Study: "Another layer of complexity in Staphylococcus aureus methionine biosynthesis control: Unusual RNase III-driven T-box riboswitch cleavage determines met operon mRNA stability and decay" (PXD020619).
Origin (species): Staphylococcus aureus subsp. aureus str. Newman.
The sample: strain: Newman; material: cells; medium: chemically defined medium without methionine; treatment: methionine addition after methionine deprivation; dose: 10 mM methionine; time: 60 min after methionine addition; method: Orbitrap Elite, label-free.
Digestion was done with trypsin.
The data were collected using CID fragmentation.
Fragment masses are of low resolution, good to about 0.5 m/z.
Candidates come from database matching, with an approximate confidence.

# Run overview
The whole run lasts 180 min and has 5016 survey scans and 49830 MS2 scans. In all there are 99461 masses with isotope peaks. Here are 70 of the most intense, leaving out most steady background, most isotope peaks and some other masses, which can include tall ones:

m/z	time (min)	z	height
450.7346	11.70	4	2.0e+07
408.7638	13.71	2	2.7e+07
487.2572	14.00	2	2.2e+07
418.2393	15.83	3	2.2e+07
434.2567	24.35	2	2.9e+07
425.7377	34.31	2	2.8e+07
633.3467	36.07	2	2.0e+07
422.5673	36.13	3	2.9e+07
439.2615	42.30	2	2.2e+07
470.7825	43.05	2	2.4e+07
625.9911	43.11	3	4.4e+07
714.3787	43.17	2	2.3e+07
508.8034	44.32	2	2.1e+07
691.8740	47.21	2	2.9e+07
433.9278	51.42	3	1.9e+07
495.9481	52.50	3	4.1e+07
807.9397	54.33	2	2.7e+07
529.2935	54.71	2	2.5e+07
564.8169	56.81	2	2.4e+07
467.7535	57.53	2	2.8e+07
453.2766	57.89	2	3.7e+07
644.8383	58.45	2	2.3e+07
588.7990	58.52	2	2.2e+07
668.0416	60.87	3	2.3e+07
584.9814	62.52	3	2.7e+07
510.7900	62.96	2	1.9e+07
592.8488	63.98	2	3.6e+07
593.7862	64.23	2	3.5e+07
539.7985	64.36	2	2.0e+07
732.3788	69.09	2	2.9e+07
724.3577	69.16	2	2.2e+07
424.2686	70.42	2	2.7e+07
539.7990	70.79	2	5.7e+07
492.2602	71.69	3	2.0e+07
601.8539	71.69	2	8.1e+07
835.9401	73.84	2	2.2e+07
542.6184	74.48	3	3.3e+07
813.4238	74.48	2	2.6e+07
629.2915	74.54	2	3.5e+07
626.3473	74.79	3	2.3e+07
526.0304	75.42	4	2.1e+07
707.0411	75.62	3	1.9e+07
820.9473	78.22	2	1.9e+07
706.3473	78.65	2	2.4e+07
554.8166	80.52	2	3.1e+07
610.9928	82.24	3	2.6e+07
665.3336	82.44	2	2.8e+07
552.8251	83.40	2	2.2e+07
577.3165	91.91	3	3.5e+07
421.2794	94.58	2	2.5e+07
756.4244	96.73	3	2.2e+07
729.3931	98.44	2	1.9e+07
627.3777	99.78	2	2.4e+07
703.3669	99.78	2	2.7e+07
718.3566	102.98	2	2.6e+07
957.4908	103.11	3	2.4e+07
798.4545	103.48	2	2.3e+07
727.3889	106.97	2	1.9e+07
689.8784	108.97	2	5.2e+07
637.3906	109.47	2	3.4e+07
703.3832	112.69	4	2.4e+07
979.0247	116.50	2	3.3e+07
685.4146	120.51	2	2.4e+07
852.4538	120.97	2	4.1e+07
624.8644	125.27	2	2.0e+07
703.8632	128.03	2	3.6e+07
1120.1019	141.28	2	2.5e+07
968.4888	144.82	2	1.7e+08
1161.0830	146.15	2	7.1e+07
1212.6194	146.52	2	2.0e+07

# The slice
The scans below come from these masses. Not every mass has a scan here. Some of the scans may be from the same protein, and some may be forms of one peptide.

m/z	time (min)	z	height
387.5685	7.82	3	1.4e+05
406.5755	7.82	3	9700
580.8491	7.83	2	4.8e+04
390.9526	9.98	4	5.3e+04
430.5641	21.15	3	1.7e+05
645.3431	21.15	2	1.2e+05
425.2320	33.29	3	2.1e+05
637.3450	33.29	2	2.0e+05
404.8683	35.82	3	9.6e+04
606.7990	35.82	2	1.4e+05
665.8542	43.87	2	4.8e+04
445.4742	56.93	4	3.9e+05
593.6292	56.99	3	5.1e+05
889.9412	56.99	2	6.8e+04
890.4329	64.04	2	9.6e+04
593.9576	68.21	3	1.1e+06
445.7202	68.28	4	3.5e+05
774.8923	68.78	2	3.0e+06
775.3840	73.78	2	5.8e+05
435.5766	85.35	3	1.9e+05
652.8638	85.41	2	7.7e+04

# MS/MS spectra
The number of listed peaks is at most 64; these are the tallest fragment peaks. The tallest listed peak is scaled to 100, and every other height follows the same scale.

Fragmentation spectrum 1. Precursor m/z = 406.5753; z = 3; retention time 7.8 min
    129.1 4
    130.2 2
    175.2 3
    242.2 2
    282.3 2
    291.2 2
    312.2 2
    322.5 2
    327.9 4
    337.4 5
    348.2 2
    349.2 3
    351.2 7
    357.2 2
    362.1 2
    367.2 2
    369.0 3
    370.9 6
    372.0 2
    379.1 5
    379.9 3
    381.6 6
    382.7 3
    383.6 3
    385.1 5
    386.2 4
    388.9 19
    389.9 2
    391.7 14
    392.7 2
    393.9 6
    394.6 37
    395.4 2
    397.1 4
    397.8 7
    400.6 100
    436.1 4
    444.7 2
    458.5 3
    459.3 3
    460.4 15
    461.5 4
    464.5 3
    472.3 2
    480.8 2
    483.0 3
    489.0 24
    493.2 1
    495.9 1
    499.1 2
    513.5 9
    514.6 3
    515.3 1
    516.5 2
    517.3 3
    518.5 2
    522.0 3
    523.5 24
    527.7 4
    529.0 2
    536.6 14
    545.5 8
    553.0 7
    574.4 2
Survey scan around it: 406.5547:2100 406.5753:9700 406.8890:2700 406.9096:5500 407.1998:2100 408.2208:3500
Proposed peptide: LKH(cam)QHIIGSK
Reliability: 45%
Also possible: (cam)-LKHQHIIGSK (15%); LKHQH(cam)IIGSK (10%); LK(cam)HQHIIGSK (5%)
These differ only in where the modification sits.
Peak annotations, taking the likeliest candidate: b2 (242.2), y3 (291.2), y7^2 (391.7), precursor-H2O^3 (400.6), y8^2 (489.0), y5 (517.3), b9^2 (536.6)

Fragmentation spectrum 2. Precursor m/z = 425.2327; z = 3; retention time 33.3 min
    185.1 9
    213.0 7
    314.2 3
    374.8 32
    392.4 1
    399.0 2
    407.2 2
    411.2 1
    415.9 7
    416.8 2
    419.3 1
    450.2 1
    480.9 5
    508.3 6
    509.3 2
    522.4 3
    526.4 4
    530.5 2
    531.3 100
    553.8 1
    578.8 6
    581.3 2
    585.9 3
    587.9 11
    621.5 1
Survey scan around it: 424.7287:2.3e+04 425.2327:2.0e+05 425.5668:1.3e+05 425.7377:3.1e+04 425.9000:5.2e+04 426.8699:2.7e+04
Proposed peptide: VITPDVKENMK
Reliability: 99%
Also possible: none close
Peak annotations: a2 (185.1), b2 (213.0), b3 (314.2), y6^2 (374.8), y8^2 (480.9), b5-H2O (508.3), b5-H2O M+1 (509.3), y9-H2O^2 (522.4), b5 (526.4), y9^2 (531.3), y10-H2O^2 (578.8), y10^2 (587.9)

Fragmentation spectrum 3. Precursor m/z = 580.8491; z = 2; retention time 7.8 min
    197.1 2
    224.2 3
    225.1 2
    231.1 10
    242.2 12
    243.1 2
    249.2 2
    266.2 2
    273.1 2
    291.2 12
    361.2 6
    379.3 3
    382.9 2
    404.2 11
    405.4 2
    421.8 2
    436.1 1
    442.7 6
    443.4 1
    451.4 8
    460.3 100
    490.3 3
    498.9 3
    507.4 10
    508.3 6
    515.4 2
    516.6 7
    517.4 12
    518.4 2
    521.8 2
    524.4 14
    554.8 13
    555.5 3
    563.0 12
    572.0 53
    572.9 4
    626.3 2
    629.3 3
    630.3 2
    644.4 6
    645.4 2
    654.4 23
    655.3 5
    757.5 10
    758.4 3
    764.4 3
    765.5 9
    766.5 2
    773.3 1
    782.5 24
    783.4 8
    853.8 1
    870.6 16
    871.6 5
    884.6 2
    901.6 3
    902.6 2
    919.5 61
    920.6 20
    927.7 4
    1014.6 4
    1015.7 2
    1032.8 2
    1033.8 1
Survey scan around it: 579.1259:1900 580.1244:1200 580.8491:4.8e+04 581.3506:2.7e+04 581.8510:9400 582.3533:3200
Proposed peptide: LKHQHIIGSK
Reliability: 99%
Also possible: none close
Peak annotations: b2-H2O (224.2), b2 (242.2), y3-H2O (273.1), y3 (291.2), b3-H2O (361.2), b3 (379.3), y4 (404.2), y4 M+1 (405.4), y8^2 (460.3), b4-NH3 (490.3), b4 (507.4), y5 (517.4), y5 M+1 (518.4), y9^2 (524.4), precursor-H2O^2 (572.0), b5 (644.4), b5 M+1 (645.4), y6 (654.4), y6 M+1 (655.3), b6 (757.5), b6 M+1 (758.4), y7-H2O (764.4), y7-NH3 (765.5), y7-NH3 M+1 (766.5), y7 (782.5), y7 M+1 (783.4), b7 (870.6), b7 M+1 (871.6), y8-H2O (901.6), y8 (919.5), y8 M+1 (920.6), b8 (927.7), b9 (1014.6), b9 M+1 (1015.7)

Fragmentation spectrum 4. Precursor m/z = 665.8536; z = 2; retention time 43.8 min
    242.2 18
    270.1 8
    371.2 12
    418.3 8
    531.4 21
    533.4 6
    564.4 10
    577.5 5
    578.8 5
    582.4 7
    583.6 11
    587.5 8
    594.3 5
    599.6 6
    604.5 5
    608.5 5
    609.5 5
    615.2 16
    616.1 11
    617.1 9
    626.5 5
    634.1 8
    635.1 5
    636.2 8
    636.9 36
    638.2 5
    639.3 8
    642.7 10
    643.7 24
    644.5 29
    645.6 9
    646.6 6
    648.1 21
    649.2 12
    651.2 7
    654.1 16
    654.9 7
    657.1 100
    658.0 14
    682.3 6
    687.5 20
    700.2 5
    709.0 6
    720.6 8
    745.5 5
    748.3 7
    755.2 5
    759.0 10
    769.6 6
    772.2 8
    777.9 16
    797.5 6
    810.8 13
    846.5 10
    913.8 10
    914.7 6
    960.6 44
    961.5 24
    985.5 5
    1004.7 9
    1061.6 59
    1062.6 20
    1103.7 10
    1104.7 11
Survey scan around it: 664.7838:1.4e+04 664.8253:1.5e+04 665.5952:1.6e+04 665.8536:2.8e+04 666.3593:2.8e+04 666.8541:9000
Proposed peptide: (cam)-VITPDVKENMK
Reliability: 40%
Also possible: none close
Peak annotations: a2 (242.2), b2 (270.1), b3 (371.2), y9^2 (531.4), b5 (583.6), precursor-H2O^2 (657.1), b6 (682.3), y6 (748.3), b7 (810.8), y7-NH3 (846.5), y8 (960.6), y8 M+1 (961.5), y9 (1061.6), y9 M+1 (1062.6)

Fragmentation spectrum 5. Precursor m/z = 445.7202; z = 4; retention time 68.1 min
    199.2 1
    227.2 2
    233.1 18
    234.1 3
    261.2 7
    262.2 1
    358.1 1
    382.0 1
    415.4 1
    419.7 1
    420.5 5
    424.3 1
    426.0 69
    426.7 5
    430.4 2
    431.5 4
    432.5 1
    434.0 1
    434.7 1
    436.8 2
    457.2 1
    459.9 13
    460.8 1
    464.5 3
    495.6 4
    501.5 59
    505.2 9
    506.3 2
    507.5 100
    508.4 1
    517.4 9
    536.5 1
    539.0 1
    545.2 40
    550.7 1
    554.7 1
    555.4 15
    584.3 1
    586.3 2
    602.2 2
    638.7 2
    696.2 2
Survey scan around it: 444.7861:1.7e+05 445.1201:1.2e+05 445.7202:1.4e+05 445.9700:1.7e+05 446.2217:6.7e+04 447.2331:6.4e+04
Proposed peptide: FIEDNKN(deam)GFKEFYK
Reliability: 90%
Also possible: none close
Peak annotations: a2 (233.1), b2 (261.2), y10^3 (426.0), y7^2 (459.9), y11^3 (464.5), b4 (505.2), b4 M+1 (506.3), y12^3 (507.5), y8^2 (517.4), y13^3 or b13^3 (545.2), b5-NH3 (602.2)

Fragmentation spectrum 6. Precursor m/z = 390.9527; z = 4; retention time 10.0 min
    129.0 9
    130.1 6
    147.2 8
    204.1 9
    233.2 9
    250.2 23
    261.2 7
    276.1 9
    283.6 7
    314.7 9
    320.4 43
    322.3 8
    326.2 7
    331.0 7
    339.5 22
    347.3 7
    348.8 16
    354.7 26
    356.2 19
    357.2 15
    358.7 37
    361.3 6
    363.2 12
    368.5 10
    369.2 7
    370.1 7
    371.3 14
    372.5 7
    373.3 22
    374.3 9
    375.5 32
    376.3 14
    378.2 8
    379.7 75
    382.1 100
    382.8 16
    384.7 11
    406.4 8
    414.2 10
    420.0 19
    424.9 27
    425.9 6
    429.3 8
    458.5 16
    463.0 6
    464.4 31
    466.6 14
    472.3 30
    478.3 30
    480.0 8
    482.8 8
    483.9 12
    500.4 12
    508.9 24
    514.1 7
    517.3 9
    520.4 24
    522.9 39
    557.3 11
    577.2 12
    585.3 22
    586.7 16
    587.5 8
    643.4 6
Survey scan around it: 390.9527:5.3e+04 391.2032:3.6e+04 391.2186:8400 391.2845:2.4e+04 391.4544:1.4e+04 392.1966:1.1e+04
Proposed peptide: (cam)-LREEQHGHQIEK
Reliability: 55%
Also possible: LREE(cam)QHGHQIEK (5%); LRE(cam)EQHGHQIEK (5%)
These differ only in where the modification sits.
Peak annotations, taking the likeliest candidate: y1 (147.2), y2 (276.1), y6^2 (356.2), y7^2 (424.9), y11^3 (464.4), y4 (517.3), b8^2 (522.9), b4 (585.3), b10^2 (643.4)

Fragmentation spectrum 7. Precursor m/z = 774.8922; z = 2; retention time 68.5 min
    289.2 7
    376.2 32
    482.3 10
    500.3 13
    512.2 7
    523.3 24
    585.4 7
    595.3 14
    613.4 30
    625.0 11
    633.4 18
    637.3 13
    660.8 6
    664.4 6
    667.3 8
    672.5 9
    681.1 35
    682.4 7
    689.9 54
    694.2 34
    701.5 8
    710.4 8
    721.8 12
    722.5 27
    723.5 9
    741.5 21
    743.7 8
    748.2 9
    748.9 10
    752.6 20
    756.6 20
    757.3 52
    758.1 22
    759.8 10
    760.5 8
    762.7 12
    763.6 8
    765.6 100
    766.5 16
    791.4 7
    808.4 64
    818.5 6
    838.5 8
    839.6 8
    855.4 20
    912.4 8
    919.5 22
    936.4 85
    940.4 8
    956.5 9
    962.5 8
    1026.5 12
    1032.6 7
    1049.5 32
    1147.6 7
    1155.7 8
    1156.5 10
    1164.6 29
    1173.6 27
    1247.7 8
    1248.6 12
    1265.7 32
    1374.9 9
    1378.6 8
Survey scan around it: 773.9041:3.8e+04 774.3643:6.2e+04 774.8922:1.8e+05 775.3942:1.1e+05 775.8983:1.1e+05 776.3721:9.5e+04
Proposed peptide: AVLTDIQNGNFSNR
Reliability: 99%
Also possible: none close
Peak annotations: y2 (289.2), y3 (376.2), b5-H2O (482.3), b5 (500.3), y4 (523.3), a6 (585.4), b6-H2O (595.3), b6 (613.4), y11^2 (633.4), y5 (637.3), y12^2 (689.9), y6 (694.2), b7 (741.5), precursor-H2O^2 (765.6), y7-NH3 (791.4), y7 (808.4), b8-NH3 (838.5), b8 (855.4), b9 (912.4), y8-NH3 (919.5), y8 (936.4), b10 (1026.5), y9-NH3 (1032.6), y9 (1049.5), y10-NH3 (1147.6), b11-H2O (1155.7), b11-NH3 (1156.5), y10 (1164.6), b11 (1173.6), y11-H2O (1247.7), y11-NH3 (1248.6), y11 (1265.7), y12 (1378.6)

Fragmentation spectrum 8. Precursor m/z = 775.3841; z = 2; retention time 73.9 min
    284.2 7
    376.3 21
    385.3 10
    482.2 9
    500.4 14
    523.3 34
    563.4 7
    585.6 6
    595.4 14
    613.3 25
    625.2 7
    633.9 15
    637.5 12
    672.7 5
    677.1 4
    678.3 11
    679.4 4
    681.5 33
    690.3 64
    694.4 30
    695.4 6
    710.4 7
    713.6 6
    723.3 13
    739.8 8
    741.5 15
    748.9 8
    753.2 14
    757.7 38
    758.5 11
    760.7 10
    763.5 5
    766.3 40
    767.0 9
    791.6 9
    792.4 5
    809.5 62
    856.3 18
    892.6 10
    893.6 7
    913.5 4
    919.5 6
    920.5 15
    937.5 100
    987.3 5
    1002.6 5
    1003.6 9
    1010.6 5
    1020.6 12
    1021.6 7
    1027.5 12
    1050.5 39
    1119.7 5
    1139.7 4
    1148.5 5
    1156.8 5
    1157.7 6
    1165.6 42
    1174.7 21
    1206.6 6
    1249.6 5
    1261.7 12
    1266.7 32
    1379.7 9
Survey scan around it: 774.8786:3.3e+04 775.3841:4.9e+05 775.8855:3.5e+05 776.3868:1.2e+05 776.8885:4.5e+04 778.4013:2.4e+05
Against scan 7, this peptide measures about 0.98 Da heavier. The peaks in common include that scan's b5, b6, b7, y3, y4, y5, y6 and y12^2.
Proposed peptide: AVLTDIQN(deam)GNFSNR
Reliability: 98%
Also possible: none close
Peak annotations: b3 (284.2), y3 (376.3), b4 (385.3), b5-H2O (482.2), b5 (500.4), y4 (523.3), a6 (585.6), b6-H2O (595.4), b6 (613.3), y11^2 (633.9), y5 (637.5), y12-H2O^2 (681.5), y12^2 (690.3), y6 (694.4), y6 M+1 (695.4), a7 (713.6), y13^2 (739.8), b7 (741.5), precursor-H2O^2 (766.3), y7 (809.5), b9 (913.5), y8-H2O (919.5), y8-NH3 (920.5), y8 (937.5), b10-NH3 (1010.6), b10 (1027.5), y9 (1050.5), y10-NH3 (1148.5), b11-H2O (1156.8), b11-NH3 (1157.7), y10 (1165.6), b11 (1174.7), y11-NH3 (1249.6), b12 (1261.7), y11 (1266.7), y12 (1379.7)

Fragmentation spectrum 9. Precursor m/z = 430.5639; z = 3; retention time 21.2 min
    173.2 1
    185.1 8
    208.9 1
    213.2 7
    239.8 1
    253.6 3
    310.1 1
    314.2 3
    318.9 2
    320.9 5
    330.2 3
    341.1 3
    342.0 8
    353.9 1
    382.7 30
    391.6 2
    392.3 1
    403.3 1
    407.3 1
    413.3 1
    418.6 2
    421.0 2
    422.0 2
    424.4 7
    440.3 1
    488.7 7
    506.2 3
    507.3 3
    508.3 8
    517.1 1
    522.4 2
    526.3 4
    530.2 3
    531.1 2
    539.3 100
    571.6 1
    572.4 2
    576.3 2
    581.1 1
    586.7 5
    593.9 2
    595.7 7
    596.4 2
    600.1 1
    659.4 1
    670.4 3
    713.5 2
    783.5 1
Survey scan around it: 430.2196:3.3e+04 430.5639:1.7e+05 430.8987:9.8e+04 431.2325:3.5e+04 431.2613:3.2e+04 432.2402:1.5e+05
Relative to scan 2, the neutral mass is about 15.99 Da heavier. Recurring here: scan 2's b2, b3 and b5. Moved by the same mass, divided by the ion's charge: that scan's y6^2 to 382.7, y8^2 to 488.7, y9^2 to 539.3, y10^2 to 595.7.
Proposed peptide: VITPDVKENM(ox)K
Reliability: 99%
Also possible: none close
Peak annotations: a2 (185.1), b2 (213.2), b3 (314.2), y6^2 (382.7), y8^2 (488.7), b5-H2O (508.3), b5 (526.3), y9^2 (539.3), y10^2 (595.7)

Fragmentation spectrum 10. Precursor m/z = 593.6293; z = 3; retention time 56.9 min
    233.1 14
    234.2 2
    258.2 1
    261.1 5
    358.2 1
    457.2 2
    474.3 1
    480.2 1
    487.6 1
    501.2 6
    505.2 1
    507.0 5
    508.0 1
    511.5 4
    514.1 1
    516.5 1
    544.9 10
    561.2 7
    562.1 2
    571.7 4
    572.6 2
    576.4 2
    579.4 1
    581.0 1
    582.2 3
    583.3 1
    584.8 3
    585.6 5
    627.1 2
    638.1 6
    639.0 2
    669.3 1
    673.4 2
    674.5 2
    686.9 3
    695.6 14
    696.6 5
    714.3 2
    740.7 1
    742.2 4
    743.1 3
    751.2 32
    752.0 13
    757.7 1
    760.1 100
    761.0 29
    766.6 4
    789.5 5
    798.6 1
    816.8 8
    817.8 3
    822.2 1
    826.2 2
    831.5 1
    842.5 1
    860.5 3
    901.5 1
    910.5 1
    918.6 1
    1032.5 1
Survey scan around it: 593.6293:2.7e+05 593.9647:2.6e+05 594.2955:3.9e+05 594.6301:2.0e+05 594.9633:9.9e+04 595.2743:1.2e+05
Proposed peptide: FIEDNKNGFKEFYK
Reliability: 99%
Also possible: none close
Peak annotations: a2 (233.1), b2 (261.1), y13^3 (544.9), y10^2 (638.1), y11^2 (695.6), y12-H2O^2 (751.2), y12^2 (760.1), y13^2 or b13^2 (816.8)

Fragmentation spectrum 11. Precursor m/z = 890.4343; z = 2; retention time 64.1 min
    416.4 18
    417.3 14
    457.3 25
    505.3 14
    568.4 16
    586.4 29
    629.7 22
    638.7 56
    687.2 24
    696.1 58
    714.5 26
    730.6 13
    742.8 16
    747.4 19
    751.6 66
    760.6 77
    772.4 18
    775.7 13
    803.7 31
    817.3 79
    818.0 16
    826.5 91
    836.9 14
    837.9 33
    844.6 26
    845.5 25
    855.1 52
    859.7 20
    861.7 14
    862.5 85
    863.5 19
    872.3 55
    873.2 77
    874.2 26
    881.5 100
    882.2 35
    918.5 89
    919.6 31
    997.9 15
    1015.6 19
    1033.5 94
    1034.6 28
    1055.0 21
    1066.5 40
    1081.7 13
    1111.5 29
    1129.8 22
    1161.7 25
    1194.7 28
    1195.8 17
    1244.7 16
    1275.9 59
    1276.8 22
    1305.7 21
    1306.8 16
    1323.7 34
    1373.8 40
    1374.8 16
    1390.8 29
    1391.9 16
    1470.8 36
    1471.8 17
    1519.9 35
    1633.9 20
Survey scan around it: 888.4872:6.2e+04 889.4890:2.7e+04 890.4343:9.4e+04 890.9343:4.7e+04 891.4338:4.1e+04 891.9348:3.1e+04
Proposed peptide: FIEDNKN(deam)GFKEFYK
Reliability: 98%
Also possible: none close
Peak annotations: y3 (457.3), b4 (505.3), y4-H2O (568.4), y4 (586.4), y10^2 (638.7), y11^2 (696.1), y5 (714.5), b6 (747.4), y12^2 (760.6), y13^2 or b13^2 (817.3), b7 (862.5), b7 M+1 (863.5), precursor-H2O^2 (881.5), y7 (918.5), y8-H2O (1015.6), y8 (1033.5), y8 M+1 (1034.6), b9 (1066.5), y9 (1161.7), b10 (1194.7), b10 M+1 (1195.8), y10 (1275.9), y10 M+1 (1276.8), b11-H2O (1305.7), b11-H2O M+1 (1306.8), b11 (1323.7), y11 (1390.8), y11 M+1 (1391.9), b12 (1470.8), b12 M+1 (1471.8), y12 (1519.9), b13 (1633.9)

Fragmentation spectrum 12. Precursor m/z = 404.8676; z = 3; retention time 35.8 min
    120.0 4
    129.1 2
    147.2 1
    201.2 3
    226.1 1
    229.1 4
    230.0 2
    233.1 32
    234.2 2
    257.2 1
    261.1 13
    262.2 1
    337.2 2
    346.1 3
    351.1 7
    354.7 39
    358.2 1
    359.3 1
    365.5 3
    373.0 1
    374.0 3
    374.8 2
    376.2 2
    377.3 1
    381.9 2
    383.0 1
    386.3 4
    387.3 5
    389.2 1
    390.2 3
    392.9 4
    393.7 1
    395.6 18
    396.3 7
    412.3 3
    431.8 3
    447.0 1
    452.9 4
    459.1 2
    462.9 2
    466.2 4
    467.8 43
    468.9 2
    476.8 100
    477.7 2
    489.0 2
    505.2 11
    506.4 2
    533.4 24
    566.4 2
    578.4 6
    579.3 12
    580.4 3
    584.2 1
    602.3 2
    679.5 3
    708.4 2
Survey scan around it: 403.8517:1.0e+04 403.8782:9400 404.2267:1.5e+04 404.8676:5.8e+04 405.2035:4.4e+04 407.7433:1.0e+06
Relative to scan 11, the neutral mass is about 567.27 Da lighter. Shared peaks include that scan's b4. Moved by the same mass, divided by the ion's charge: scan 11's y7 to 351.1 (y3 here), y8 to 466.2 (y4 here), y10 to 708.4 (y6 here), y10^2 to 354.7 (y6^2 here), y11^2 to 412.3 (y7^2 here).
Proposed peptide: FIEDNKN(deam)GFK
Reliability: 95%
Also possible: none close
Peak annotations: a2 (233.1), b2 (261.1), y3 (351.1), y6^2 (354.7), b3 (390.2), y7^2 (412.3), b7^2 (431.8), y4 (466.2), y8-H2O^2 (467.8), y8^2 (476.8), b4 (505.2), b4 M+1 (506.4), y9^2 (533.4), y6 (708.4)

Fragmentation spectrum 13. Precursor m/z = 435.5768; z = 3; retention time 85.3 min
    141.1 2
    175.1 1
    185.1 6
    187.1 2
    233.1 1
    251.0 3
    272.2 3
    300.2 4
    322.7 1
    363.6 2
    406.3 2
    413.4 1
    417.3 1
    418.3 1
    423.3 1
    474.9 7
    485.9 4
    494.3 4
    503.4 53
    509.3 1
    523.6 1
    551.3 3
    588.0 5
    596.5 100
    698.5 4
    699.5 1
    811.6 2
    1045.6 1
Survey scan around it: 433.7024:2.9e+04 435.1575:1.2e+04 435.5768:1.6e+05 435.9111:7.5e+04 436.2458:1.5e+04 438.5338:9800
Proposed peptide: IWGHLFQYIK
Reliability: 99%
Also possible: none close
Peak annotations: a2 (272.2), b2 (300.2), y3 (423.3), y7^2 (474.9), b4 (494.3), y8^2 (503.4), y4 (551.3), y9^2 (596.5), y5 (698.5), y5 M+1 (699.5), y6 (811.6), b8 (1045.6)

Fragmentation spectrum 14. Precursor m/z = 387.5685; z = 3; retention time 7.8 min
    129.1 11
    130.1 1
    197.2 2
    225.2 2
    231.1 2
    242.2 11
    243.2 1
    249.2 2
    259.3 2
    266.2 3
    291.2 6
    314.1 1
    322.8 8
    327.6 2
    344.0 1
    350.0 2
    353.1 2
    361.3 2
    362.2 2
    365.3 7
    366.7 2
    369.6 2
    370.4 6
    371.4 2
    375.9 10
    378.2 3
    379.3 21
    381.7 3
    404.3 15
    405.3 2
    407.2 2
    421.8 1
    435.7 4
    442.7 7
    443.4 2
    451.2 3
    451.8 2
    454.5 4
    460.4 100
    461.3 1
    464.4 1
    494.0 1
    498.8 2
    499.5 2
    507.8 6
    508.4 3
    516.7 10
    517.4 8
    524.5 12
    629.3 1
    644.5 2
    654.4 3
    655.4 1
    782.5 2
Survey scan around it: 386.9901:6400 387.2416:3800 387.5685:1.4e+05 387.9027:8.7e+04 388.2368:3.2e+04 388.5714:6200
The same neutral mass as scan 3, in a different charge state and at about the same time. The peaks in common include that scan's b2, y3, y4, y5, y6, y7, y8^2 and y9^2.
Proposed peptide: LKHQHIIGSK
Reliability: 99%
Also possible: none close
Peak annotations: y1-H2O (129.1), b2 (242.2), y3 (291.2), b5^2 (322.8), y6^2 (327.6), b3-H2O (361.3), b3-NH3 (362.2), b3 or b6^2 (379.3), y4 (404.3), y4 M+1 (405.3), b7^2 (435.7), y8^2 (460.4), b9^2 (507.8), y5 (517.4), y9^2 (524.5), y6 (654.4), y6 M+1 (655.4), y7 (782.5)

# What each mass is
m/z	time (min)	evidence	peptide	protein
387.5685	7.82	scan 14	LKHQHIIGSK	ampA
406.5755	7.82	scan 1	LKH(cam)QHIIGSK (only a guess)	ampA, if the peptide is right
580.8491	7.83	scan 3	LKHQHIIGSK	ampA
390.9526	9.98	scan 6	(cam)-LREEQHGHQIEK (uncertain)	ilvC, if the peptide is right
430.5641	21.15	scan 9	VITPDVKENM(ox)K	ilvC
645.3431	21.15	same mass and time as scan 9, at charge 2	VITPDVKENM(ox)K	ilvC
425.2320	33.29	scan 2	VITPDVKENMK	ilvC
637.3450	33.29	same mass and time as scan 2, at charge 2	VITPDVKENMK	ilvC
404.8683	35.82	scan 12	FIEDNKN(deam)GFK	ilvC
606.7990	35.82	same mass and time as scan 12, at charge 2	FIEDNKN(deam)GFK	ilvC
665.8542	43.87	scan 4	(cam)-VITPDVKENMK (only a guess)	ilvC, if the peptide is right
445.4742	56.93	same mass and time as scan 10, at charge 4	FIEDNKNGFKEFYK	ilvC
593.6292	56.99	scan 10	FIEDNKNGFKEFYK	ilvC
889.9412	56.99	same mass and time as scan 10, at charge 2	FIEDNKNGFKEFYK	ilvC
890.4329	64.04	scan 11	FIEDNKN(deam)GFKEFYK	ilvC
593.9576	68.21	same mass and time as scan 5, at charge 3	FIEDNKN(deam)GFKEFYK	ilvC
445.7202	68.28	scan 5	FIEDNKN(deam)GFKEFYK	ilvC
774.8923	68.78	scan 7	AVLTDIQNGNFSNR	ilvC
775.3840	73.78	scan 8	AVLTDIQN(deam)GNFSNR	ilvC
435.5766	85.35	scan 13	IWGHLFQYIK	ampA
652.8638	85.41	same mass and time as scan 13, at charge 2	IWGHLFQYIK	ampA

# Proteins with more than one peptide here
- Scans 2, 5, 7, 8, 9, 10, 11 and 12: 4 peptides of Ketol-acid reductoisomerase (NADP(+)) (ilvC, A6QIQ2). These scans cover residues 265-303 of its 334 residues. Scans 4 and 6 may belong here too.
- Scans 3, 13 and 14: 2 peptides of Probable cytosol aminopeptidase (ampA, A0A0H3K700). These scans cover residues 44-53 and 90-99 of its 491 residues. Scan 1 may belong here too.